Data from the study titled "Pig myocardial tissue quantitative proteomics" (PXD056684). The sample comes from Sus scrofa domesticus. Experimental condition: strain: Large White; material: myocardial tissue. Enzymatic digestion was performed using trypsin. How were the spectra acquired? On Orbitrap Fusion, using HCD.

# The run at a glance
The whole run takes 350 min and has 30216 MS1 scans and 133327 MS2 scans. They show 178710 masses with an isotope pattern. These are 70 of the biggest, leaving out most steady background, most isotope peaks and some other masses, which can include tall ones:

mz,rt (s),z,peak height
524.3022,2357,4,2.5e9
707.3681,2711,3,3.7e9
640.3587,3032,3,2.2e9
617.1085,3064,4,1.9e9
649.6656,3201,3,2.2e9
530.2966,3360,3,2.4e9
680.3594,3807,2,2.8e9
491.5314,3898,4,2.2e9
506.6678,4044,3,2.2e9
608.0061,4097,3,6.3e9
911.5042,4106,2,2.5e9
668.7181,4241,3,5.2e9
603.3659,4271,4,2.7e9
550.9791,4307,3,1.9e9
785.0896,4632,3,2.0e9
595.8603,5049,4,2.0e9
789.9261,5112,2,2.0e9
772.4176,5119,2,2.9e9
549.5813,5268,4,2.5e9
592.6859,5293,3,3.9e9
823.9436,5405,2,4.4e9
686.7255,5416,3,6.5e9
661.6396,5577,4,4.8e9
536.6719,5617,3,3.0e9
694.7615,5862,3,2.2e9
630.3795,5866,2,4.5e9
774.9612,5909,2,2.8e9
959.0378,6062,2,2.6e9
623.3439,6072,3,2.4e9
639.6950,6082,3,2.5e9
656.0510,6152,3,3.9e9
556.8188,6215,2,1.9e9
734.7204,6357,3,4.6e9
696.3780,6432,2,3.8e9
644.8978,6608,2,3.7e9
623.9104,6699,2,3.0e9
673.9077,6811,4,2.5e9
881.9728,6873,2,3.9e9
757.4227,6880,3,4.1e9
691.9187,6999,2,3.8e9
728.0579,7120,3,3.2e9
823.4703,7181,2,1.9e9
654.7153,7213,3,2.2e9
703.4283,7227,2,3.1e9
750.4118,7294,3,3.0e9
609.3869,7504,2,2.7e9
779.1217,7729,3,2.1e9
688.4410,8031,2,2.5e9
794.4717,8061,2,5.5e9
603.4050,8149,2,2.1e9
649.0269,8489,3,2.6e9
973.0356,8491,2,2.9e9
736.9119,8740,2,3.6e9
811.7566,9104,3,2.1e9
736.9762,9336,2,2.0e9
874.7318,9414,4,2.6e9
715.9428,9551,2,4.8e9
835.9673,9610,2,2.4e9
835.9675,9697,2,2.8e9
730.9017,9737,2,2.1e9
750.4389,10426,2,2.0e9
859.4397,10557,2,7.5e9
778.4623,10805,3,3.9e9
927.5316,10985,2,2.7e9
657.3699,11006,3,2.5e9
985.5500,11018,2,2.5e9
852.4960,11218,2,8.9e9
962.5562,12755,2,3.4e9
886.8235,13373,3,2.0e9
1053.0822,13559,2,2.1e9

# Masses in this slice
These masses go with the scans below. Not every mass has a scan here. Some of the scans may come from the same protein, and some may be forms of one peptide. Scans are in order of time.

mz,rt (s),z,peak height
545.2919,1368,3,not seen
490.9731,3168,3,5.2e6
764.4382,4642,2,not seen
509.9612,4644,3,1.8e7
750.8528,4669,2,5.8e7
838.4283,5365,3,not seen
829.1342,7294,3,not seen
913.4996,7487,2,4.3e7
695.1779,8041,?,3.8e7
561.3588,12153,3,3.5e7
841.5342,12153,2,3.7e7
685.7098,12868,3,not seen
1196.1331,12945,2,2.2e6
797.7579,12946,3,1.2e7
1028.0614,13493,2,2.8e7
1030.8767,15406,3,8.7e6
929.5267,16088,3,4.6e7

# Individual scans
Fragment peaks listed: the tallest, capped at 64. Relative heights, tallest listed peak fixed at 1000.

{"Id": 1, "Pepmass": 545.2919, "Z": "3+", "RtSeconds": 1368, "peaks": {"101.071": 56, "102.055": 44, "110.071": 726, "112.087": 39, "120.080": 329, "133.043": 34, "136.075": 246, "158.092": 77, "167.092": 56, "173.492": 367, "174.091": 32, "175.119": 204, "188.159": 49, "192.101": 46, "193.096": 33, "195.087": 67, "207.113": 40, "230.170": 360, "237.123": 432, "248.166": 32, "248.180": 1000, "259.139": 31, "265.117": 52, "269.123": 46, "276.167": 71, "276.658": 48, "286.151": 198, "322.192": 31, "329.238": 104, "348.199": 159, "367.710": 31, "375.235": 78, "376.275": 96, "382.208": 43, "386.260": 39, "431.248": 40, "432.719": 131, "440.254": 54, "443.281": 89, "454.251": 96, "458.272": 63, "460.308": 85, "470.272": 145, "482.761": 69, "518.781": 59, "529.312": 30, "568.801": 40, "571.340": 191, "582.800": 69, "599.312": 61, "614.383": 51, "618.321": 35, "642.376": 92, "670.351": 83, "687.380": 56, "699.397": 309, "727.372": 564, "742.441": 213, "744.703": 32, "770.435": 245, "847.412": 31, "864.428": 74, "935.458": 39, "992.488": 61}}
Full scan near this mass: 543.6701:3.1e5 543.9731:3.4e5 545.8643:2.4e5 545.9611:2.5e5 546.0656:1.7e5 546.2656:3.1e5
Fragment assignments: none made
Proposed peptides: unassigned

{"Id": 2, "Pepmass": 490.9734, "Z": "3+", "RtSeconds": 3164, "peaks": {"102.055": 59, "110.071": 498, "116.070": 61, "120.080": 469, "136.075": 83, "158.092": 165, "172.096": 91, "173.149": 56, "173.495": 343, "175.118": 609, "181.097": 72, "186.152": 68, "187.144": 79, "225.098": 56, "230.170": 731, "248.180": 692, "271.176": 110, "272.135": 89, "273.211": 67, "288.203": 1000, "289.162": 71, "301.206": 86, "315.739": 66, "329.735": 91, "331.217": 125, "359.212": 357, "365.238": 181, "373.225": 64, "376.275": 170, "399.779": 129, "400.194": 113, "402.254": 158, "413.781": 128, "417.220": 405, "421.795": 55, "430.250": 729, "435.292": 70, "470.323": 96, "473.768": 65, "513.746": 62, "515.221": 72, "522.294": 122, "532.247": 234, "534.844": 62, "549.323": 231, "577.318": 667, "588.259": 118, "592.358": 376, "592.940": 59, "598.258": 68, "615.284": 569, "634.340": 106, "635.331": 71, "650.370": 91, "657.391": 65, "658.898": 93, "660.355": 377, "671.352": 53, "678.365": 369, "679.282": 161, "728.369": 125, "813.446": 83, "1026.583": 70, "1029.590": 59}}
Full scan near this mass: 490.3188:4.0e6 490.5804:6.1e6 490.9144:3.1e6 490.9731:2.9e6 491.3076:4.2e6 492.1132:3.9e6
Fragment assignments: 175.118 y1 +R | 288.203 y2 +L | 813.446 y7 | 301.206 b1 +[+229.1629]-A | 329.735 b2 2+ +K[+229.1629] | 413.781 b4 2+ +PA | 470.323 b5 2+ +L | 534.844 b6 2+ +E | 592.358 b7 2+ +D | 158.092 y1-NH3 | 271.176 y2-NH3 | 273.211 a1 | 102.055 immonium E | 230.170 tag ion
Proposed peptides: {"[+229.1629]-AK[+229.1629]PALEDLR": "firm, 99%"}
From: Apolipoprotein A-I (APOA1, P18648)
Further peaks fit a co-eluting peptide: [+229.1629]-EAFTLM[+15.9949]DQNR (3+, m/z 490.58): 289.162 y2 | 417.220 y3 | 430.250 b2 | 532.247 y4 | 577.318 b3 | 678.365 b4 | 679.282 y5

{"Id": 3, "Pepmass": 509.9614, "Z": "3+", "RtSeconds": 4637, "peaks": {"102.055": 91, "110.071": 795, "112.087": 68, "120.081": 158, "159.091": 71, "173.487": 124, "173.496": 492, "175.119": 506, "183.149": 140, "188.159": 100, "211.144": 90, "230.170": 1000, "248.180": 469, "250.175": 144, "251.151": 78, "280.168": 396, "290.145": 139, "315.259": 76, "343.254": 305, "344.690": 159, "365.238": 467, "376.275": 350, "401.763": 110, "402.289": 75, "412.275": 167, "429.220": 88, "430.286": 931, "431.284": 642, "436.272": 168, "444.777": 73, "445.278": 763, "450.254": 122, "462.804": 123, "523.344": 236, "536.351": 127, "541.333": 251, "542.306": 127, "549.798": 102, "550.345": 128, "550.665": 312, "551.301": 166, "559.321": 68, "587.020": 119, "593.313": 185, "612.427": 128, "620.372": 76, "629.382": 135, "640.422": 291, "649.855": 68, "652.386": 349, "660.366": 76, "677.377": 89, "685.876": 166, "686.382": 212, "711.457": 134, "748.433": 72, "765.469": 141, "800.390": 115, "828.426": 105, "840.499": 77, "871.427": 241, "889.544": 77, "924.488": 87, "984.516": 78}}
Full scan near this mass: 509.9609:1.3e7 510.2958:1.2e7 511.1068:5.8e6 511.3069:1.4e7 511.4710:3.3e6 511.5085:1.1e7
Fragment assignments: 175.119 y1 +R | 290.145 y2 +D | 280.168 y4 2+ +LR | 344.690 y5 2+ +E | 549.798 y9 2+ | 593.313 y10 2+ +S | 343.254 b1 +[+229.1629]-L | 430.286 b2 +S | 640.422 b4 +PL | 711.457 b5 +A | 840.499 b6 +E | 677.377 b10 2+ | 429.220 y3-NH3 | 542.306 y4-NH3 | 800.390 y6-NH3 | 871.427 y7-NH3 | 984.516 y8-NH3 | 412.275 b2-H2O | 315.259 a1 | 402.289 a2 | 612.427 a4 | 102.055 immonium E | 112.087 immonium R-NH3 | 230.170 tag ion
Proposed peptides: {"[+229.1629]-LSPLAEELRDR": "firm, 99%"}
From: Apolipoprotein A-I (APOA1, P18648)

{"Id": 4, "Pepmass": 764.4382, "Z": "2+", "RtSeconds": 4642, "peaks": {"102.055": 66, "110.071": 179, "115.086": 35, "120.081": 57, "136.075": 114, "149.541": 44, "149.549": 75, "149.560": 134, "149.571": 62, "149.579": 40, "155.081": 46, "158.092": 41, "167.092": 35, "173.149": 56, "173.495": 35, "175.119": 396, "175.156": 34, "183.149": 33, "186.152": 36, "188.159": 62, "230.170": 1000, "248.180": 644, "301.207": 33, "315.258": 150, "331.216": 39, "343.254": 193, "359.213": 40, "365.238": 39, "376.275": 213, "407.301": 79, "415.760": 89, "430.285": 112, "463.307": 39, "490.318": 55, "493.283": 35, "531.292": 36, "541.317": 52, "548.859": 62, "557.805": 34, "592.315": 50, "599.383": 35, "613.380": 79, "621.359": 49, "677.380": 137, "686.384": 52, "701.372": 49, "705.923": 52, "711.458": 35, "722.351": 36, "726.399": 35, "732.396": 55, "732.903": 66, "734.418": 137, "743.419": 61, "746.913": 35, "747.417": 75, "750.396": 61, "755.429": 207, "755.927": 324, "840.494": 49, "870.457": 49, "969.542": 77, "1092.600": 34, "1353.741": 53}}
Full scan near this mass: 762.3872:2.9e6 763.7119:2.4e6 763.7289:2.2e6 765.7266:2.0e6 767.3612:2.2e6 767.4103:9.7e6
The same neutral mass as scan 3, in a different charge state and at about the same time. Shared peaks include scan 3's b1, b2, b5, b6, b10 2+ and y1.
Fragment assignments: 175.119 y1 +R | 343.254 b1 +[+229.1629]-L | 430.285 b2 +S | 711.458 b5 +PLA | 840.494 b6 +E | 969.542 b7 +E | 1353.741 b10 +LRD | 677.380 b10 2+ | 158.092 y1-NH3 | 541.317 y4-H2O | 315.258 a1 | 755.429 precursor-H2O 2+ | 755.927 precursor-NH3 2+ | 102.055 immonium E | 230.170 tag ion
Proposed peptides: {"[+229.1629]-LSPLAEELRDR": "firm, 99%"}
From: Apolipoprotein A-I (APOA1, P18648)

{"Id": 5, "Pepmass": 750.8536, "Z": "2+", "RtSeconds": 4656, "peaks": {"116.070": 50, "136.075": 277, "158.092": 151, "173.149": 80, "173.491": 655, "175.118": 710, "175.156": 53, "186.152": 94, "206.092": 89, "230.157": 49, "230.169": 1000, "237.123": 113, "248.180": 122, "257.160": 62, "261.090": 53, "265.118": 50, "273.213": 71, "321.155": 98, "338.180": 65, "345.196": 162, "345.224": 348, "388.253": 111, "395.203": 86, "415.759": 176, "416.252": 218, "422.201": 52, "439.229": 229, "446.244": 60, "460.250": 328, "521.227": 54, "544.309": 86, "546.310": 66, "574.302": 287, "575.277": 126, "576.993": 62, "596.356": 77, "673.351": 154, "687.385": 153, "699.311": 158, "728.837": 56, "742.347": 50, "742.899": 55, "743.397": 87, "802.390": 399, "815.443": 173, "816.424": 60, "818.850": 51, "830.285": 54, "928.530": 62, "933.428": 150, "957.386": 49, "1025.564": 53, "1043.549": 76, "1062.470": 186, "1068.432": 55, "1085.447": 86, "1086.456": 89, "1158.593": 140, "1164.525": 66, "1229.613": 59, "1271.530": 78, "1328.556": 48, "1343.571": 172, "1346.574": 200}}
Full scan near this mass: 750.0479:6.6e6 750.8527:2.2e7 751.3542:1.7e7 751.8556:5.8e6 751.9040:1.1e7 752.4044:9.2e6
Fragment assignments: 175.118 y1 +R | 338.180 y2 +Y | 439.229 y3 +T | 699.311 y5 +ME | 957.386 y7 +EE | 1085.447 y8 +Q | 416.252 b1 +[+229.1629]-W | 544.309 b2 +Q | 673.351 b3 +E | 802.390 b4 +E | 933.428 b5 +M | 1062.470 b6 +E | 158.092 y1-NH3 | 321.155 y2-NH3 | 422.201 y3-NH3 | 1068.432 y8-NH3 | 388.253 a1 | 136.075 immonium Y | 230.169 tag ion | 1086.456 y8 M+1
Proposed peptides: {"[+229.1629]-WQEEMETYR": "firm, 99%"}
From: Apolipoprotein A-I (APOA1, P18648)

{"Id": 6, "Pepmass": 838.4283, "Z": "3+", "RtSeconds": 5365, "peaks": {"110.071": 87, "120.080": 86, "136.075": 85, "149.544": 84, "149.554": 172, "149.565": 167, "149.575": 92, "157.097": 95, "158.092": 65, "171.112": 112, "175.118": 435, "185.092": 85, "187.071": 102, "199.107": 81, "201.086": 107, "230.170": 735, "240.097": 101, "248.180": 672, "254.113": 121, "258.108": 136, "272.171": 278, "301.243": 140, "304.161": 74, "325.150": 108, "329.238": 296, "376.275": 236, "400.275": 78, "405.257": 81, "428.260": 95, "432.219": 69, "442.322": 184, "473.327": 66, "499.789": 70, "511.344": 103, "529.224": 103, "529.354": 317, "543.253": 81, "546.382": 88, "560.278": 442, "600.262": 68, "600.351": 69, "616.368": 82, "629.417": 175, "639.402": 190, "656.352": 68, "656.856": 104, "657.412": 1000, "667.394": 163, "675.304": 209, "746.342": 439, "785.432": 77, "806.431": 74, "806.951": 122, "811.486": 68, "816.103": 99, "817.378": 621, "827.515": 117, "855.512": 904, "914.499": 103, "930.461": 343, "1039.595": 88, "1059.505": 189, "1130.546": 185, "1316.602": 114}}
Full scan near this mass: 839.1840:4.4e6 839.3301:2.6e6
Fragment assignments: 175.118 y1 +R | 304.161 y2 +E | 432.219 y3 +Q | 560.278 y4 +Q | 675.304 y5 +D | 746.342 y6 +A | 817.378 y7 +A | 930.461 y8 +L | 1059.505 y9 +E | 1130.546 y10 +A | 1316.602 y12 +GE | 329.238 b1 +[+229.1629]-V | 442.322 b2 +L | 529.354 b3 +S | 657.412 b4 +Q | 855.512 b6 +PT | 1039.595 b8 +PS | 158.092 y1-NH3 | 543.253 y4-NH3 | 511.344 b3-H2O | 639.402 b4-H2O | 301.243 a1 | 629.417 a4 | 827.515 a6 | 157.097 internal PS-CO | 171.112 internal PT-CO | 185.092 internal PS | 187.071 internal GE | 199.107 internal PT | 201.086 internal EA | 240.097 internal QE-H2O | 258.108 internal QE | 529.224 internal PSSAGE | 230.170 tag ion
Proposed peptides: {"[+229.1629]-VLSQPTPSSAGEAELAADQQER": "firm, 99%"}
From: Hsp70-binding protein 1 (A0A8D1TBQ2)

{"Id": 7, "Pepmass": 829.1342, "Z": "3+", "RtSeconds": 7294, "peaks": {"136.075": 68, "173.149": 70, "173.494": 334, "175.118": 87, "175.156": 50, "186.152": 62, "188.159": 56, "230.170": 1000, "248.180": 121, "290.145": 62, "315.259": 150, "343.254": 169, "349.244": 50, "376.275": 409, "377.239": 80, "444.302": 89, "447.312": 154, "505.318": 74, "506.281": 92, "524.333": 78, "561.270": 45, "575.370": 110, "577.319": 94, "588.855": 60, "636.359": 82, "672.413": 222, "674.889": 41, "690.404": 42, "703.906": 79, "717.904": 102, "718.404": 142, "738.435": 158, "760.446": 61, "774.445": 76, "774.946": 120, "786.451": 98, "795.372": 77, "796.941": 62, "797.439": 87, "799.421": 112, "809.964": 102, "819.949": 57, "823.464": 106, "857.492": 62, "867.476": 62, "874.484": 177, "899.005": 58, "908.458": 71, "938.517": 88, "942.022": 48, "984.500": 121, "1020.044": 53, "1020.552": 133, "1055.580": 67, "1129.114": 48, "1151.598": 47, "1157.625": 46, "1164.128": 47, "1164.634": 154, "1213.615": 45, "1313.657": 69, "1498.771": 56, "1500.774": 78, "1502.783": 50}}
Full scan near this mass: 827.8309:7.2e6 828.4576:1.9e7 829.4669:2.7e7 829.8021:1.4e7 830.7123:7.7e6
Fragment assignments: 376.275 y1 +K[+229.1629] | 447.312 y2 +A | 575.370 y3 +Q | 738.435 y4 +Y | 867.476 y5 +E | 938.517 y6 +A | 377.239 b1 +[+229.1629]-F | 506.281 b2 +E | 577.319 b3 +A | 690.404 b4 +L | 524.333 b5 2+ +K[+229.1629] | 588.855 b6 2+ +E | 717.904 b10 2+ | 774.445 b11 2+ +L | 809.964 b12 2+ +A | 874.484 b13 2+ +E | 1020.044 b15 2+ +YQ | 349.244 a1 | 823.464 precursor-NH3 3+ | 136.075 immonium Y | 230.170 tag ion | 718.404 b10 2+ M+1 | 774.946 b11 2+ M+1
Proposed peptides: {"[+229.1629]-FEALK[+229.1629]EGGGSLAEYQAK[+229.1629]": "firm, 99%"}
From: Apolipoprotein A-I (APOA1, P18648)

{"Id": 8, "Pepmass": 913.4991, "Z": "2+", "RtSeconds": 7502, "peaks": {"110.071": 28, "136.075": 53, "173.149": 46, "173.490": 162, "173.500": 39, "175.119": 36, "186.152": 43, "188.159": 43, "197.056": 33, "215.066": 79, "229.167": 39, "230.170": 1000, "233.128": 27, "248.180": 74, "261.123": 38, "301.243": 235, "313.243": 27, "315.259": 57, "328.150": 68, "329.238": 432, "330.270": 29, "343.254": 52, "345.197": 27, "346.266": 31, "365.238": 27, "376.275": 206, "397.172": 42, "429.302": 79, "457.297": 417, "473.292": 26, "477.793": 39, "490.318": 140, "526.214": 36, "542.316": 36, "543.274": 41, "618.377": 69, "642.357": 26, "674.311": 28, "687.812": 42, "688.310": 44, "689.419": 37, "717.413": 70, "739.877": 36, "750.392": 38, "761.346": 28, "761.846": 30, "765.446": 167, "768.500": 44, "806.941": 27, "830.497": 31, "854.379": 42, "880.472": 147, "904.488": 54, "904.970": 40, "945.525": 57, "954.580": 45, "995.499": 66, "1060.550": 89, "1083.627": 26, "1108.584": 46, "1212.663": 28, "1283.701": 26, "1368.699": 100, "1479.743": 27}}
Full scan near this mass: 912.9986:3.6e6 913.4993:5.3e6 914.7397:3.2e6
Fragment assignments: 376.275 y1 +K[+229.1629] | 490.318 y2 +N | 618.377 y3 +Q | 765.446 y4 +F | 880.472 y5 +D | 995.499 y6 +D | 1108.584 y7 +L | 1368.699 y9 +PY | 329.238 b1 +[+229.1629]-V | 457.297 b2 +Q | 717.413 b4 +PY | 830.497 b5 +L | 945.525 b6 +D | 1060.550 b7 +D | 473.292 y2-NH3 | 1479.743 y10-NH3 | 739.877 y10-H2O 2+ | 301.243 a1 | 429.302 a2 | 689.419 a4 | 904.488 precursor-NH3 2+ | 233.128 internal PY-CO | 261.123 internal PY | 136.075 immonium Y | 230.170 tag ion
Proposed peptides: {"[+229.1629]-VQPYLDDFQNK[+229.1629] isolated at M+1": "firm, 99%"}
From: Apolipoprotein A-I (APOA1, P18648)

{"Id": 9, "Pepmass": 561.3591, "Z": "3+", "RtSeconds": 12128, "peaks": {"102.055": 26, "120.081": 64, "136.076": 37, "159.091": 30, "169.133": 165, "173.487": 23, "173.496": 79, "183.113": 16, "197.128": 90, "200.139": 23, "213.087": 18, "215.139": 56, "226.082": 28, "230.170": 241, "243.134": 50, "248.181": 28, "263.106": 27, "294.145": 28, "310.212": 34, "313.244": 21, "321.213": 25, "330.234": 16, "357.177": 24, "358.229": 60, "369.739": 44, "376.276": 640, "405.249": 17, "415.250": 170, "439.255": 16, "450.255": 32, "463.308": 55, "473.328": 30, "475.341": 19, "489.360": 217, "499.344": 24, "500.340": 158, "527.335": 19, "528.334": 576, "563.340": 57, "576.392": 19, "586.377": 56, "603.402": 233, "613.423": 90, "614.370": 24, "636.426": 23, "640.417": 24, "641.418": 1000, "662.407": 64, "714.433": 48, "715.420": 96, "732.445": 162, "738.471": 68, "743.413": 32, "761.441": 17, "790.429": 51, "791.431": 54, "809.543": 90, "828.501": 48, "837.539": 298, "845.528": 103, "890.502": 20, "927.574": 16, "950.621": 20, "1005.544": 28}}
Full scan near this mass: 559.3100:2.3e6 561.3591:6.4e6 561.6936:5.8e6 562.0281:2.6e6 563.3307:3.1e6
Fragment assignments: 376.276 y1 +K[+229.1629] | 489.360 y2 +L | 603.402 y3 +N | 732.445 y4 +E | 845.528 y5 +L | 358.229 b1 +[+229.1629]-Q | 415.250 b2 +G | 528.334 b3 +L | 641.418 b4 +L | 738.471 b5 +P | 837.539 b6 +V | 950.621 b7 +L | 586.377 y3-NH3 | 714.433 y4-H2O | 715.420 y4-NH3 | 828.501 y5-NH3 | 927.574 y6-NH3 | 330.234 a1 | 500.340 a3 | 613.423 a4 | 809.543 a6 | 169.133 internal PV-CO | 197.128 internal PV | 215.139 internal LE-CO | 243.134 internal LE | 310.212 internal LPV | 357.177 internal LEN | 439.255 internal PVLE | 102.055 immonium E | 230.170 tag ion
Proposed peptides: {"[+229.1629]-QGLLPVLENLK[+229.1629]": "firm, 99%"}
From: Apolipoprotein A-I (APOA1, P18648)

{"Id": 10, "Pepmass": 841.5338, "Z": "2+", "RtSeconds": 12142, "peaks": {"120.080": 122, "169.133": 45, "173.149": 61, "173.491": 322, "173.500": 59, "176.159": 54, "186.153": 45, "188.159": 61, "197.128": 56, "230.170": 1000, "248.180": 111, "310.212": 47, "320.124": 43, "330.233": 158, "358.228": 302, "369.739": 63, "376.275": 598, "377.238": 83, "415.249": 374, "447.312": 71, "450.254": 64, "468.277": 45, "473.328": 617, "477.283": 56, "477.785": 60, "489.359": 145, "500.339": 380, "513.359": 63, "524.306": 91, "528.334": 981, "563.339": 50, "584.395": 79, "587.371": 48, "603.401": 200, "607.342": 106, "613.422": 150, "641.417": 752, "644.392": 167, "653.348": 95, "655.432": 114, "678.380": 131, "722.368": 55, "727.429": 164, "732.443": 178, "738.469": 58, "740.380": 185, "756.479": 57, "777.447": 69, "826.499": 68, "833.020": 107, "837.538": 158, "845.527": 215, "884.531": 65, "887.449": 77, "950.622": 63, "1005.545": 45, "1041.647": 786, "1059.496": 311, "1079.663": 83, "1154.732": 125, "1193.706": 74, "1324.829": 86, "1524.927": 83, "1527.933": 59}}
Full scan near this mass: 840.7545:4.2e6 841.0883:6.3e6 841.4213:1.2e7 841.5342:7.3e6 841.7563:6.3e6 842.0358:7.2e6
Same neutral mass as scan 9, at another charge and at about the same time. Shared peaks include scan 9's b5, b6, b7, y1, y2, y3, y4 and y5.
Fragment assignments: 376.275 y1 +K[+229.1629] | 489.359 y2 +L | 603.401 y3 +N | 732.443 y4 +E | 845.527 y5 +L | 1041.647 y7 +PV | 1154.732 y8 +L | 1324.829 y10 +GL | 358.228 b1 +[+229.1629]-Q | 415.249 b2 +G | 528.334 b3 +L | 641.417 b4 +L | 738.469 b5 +P | 837.538 b6 +V | 950.622 b7 +L | 1079.663 b8 +E | 1193.706 b9 +N | 330.233 a1 | 500.339 a3 | 613.422 a4 | 833.020 precursor-NH3 2+ | 169.133 internal PV-CO | 197.128 internal PV | 310.212 internal LPV | 230.170 tag ion
Proposed peptides: {"[+229.1629]-QGLLPVLENLK[+229.1629]": "firm, 99%"}
From: Apolipoprotein A-I (APOA1, P18648)

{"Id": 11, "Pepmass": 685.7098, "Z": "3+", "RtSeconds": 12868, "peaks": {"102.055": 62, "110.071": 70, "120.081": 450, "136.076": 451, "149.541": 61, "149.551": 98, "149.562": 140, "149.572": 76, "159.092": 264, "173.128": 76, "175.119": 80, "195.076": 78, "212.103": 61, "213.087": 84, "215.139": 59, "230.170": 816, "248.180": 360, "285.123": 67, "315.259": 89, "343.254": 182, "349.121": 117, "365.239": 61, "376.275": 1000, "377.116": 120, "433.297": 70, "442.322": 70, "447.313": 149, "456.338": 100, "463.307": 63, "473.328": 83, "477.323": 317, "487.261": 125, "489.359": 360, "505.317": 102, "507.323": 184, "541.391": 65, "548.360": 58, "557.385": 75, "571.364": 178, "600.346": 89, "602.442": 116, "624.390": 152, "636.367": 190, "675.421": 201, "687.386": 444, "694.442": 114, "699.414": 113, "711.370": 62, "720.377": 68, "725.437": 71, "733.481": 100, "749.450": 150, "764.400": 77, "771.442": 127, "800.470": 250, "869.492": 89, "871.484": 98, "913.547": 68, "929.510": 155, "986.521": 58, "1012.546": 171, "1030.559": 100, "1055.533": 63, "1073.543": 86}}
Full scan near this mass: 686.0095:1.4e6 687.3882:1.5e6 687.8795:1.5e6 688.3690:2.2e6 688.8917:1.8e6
Fragment assignments: 376.275 y1 +K[+229.1629] | 477.323 y2 +T | 624.390 y3 +F | 725.437 y4 +T | 869.492 y6 +GS | 343.254 b1 +[+229.1629]-L | 456.338 b2 +L | 571.364 b3 +D | 871.484 b5 +NW | 986.521 b6 +D | 1073.543 b7 +S | 1055.533 b7-H2O | 315.259 a1 | 120.081 immonium F | 159.092 immonium W | 230.170 tag ion
Proposed peptides: {"[+229.1629]-LLDNWDSLGSTFTK[+229.1629]": "firm, 99%"}
From: Apolipoprotein A-I (APOA1, P18648)

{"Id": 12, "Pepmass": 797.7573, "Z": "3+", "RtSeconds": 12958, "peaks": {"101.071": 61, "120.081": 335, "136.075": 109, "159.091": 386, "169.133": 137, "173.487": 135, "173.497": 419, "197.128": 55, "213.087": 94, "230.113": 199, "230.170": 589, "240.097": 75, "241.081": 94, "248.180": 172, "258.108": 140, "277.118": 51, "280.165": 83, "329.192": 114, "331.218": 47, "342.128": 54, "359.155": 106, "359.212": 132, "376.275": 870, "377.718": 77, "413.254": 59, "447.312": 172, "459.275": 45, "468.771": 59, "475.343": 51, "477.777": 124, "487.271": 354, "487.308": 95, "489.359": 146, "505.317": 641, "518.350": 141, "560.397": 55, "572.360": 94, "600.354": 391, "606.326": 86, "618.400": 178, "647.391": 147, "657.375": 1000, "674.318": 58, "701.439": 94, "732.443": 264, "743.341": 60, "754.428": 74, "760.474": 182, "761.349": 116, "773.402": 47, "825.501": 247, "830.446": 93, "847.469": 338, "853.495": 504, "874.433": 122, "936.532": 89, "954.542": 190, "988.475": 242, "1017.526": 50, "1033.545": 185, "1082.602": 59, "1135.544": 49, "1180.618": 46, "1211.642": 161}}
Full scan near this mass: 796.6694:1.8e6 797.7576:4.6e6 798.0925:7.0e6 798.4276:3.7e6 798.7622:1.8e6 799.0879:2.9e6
Fragment assignments: 376.275 y1 +K[+229.1629] | 505.317 y2 +E | 618.400 y3 +L | 732.443 y4 +N | 847.469 y5 +D | 1033.545 y6 +W | 1180.618 y7 +F | 359.212 b1 +[+229.1629]-E | 487.271 b2 +Q | 600.354 b3 +L | 657.375 b4 +G | 754.428 b5 +P | 853.495 b6 +V | 954.542 b7 +T | 1082.602 b8 +Q | 1211.642 b9 +E | 487.308 y2-H2O | 830.446 y5-NH3 | 936.532 b7-H2O | 331.218 a1 | 459.275 a2 | 572.360 a3 | 825.501 a6 | 169.133 internal PV-CO | 197.128 internal PV | 230.113 internal TQ | 240.097 internal QE-H2O | 258.108 internal QE | 277.118 internal EF | 359.155 internal TQE | 101.071 immonium Q | 120.081 immonium F | 159.091 immonium W | 230.170 tag ion
Proposed peptides: {"[+229.1629]-EQLGPVTQEFWDNLEK[+229.1629]": "firm, 99%"}
From: Apolipoprotein A-I (APOA1, P18648)

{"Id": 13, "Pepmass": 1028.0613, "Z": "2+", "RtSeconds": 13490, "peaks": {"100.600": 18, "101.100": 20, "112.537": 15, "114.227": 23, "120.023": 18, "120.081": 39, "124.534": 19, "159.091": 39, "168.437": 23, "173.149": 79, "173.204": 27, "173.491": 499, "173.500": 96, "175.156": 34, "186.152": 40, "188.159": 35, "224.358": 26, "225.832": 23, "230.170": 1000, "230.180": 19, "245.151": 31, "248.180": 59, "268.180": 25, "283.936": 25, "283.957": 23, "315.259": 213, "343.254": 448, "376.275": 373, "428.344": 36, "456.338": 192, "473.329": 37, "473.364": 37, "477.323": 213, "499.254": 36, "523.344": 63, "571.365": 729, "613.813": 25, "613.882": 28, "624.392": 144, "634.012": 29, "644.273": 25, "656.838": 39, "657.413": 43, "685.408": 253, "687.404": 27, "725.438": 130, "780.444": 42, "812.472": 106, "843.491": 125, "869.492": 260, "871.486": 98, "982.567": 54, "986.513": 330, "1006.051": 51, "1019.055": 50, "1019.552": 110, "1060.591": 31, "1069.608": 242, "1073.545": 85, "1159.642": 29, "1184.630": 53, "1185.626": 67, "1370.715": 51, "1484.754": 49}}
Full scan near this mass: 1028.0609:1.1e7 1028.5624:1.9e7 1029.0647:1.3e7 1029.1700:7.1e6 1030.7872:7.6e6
The same neutral mass as scan 11, at another charge, but 10 min later. Shared peaks include that scan's b5, b6, b7, y1, y2, y3, y4 and y6.
Fragment assignments: 376.275 y1 +K[+229.1629] | 477.323 y2 +T | 624.392 y3 +F | 725.438 y4 +T | 812.472 y5 +S | 869.492 y6 +G | 982.567 y7 +L | 1069.608 y8 +S | 1184.630 y9 +D | 1370.715 y10 +W | 1484.754 y11 +N | 343.254 b1 +[+229.1629]-L | 456.338 b2 +L | 571.365 b3 +D | 685.408 b4 +N | 871.486 b5 +W | 986.513 b6 +D | 1073.545 b7 +S | 315.259 a1 | 428.344 a2 | 657.413 a4 | 843.491 a5 | 1019.055 precursor-H2O 2+ | 1019.552 precursor-NH3 2+ | 120.081 immonium F | 159.091 immonium W | 230.170 tag ion | 1185.626 y9 M+1
Proposed peptides: {"[+229.1629]-LLDNWDSLGSTFTK[+229.1629]": "firm, 99%"}
From: Apolipoprotein A-I (APOA1, P18648)

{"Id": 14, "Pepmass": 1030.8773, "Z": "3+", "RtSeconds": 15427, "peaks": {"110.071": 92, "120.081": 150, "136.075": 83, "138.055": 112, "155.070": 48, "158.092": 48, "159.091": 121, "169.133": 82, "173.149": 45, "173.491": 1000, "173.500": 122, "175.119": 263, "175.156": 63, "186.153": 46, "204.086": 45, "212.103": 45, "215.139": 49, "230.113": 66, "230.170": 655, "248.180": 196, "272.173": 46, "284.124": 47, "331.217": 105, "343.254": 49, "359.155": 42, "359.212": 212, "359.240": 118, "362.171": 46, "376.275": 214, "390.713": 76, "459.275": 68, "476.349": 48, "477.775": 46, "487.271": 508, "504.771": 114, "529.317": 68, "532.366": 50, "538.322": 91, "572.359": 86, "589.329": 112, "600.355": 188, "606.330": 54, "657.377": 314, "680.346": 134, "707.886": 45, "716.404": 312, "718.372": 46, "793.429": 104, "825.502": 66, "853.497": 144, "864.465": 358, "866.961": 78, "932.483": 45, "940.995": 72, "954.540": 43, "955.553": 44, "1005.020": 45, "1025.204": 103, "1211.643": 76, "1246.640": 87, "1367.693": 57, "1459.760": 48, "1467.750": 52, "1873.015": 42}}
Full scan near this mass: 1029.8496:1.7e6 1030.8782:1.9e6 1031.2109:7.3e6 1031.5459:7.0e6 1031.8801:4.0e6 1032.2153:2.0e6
Relative to scan 12, the neutral mass is about 699.36 Da heavier. Shared peaks include that scan's b1, b2, b3, b4, b6, b7 and b9.
Fragment assignments: 175.119 y1 +R | 359.240 y3 +AL | 589.329 y5 +TE | 718.372 y6 +E | 538.322 y7 2+ +K[+229.1629] | 716.404 y10 2+ +NLE | 866.961 y12 2+ +WD | 1005.020 y14 2+ +EF | 359.212 b1 +[+229.1629]-E | 487.271 b2 +Q | 600.355 b3 +L | 657.377 b4 +G | 853.497 b6 +PV | 954.540 b7 +T | 1211.643 b9 +QE | 158.092 y1-NH3 | 529.317 y7-H2O 2+ | 707.886 y10-NH3 2+ | 331.217 a1 | 459.275 a2 | 572.359 a3 | 825.502 a6 | 1025.204 precursor-NH3 3+ | 212.103 internal TQ-H2O | 230.113 internal TQ | 359.155 internal TQE | 120.081 immonium F | 159.091 immonium W | 230.170 tag ion
Proposed peptides: {"[+229.1629]-EQLGPVTQEFWDNLEK[+229.1629]ETEALR": "firm, 99%"}
From: Apolipoprotein A-I (APOA1, P18648)

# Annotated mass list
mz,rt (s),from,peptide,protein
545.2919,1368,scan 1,not assigned,-
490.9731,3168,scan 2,[+229.1629]-AK[+229.1629]PALEDLR,APOA1
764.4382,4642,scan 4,[+229.1629]-LSPLAEELRDR,APOA1
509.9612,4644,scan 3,[+229.1629]-LSPLAEELRDR,APOA1
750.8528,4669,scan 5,[+229.1629]-WQEEMETYR,APOA1
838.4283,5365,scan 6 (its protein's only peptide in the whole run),[+229.1629]-VLSQPTPSSAGEAELAADQQER,Hsp70-binding protein 1 (A0A8D1TBQ2) (rests on one peptide)
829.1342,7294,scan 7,[+229.1629]-FEALK[+229.1629]EGGGSLAEYQAK[+229.1629],APOA1
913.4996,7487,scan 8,[+229.1629]-VQPYLDDFQNK[+229.1629] isolated at M+1,APOA1
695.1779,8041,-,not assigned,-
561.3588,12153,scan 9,[+229.1629]-QGLLPVLENLK[+229.1629],APOA1
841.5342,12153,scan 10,[+229.1629]-QGLLPVLENLK[+229.1629],APOA1
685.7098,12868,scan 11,[+229.1629]-LLDNWDSLGSTFTK[+229.1629],APOA1
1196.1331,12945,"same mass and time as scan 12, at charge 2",[+229.1629]-EQLGPVTQEFWDNLEK[+229.1629],APOA1
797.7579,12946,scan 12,[+229.1629]-EQLGPVTQEFWDNLEK[+229.1629],APOA1
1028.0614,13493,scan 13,[+229.1629]-LLDNWDSLGSTFTK[+229.1629],APOA1
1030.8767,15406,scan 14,[+229.1629]-EQLGPVTQEFWDNLEK[+229.1629]ETEALR,APOA1
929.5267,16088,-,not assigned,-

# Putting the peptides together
- Scans 2, 3, 4, 5, 7, 8, 9, 10, 11, 12, 13 and 14: 9 peptides of Apolipoprotein A-I (APOA1, P18648). These scans cover residues 69-82, 85-106, 120-139, 164-174, 201-217 and 229-248 of its 265 residues.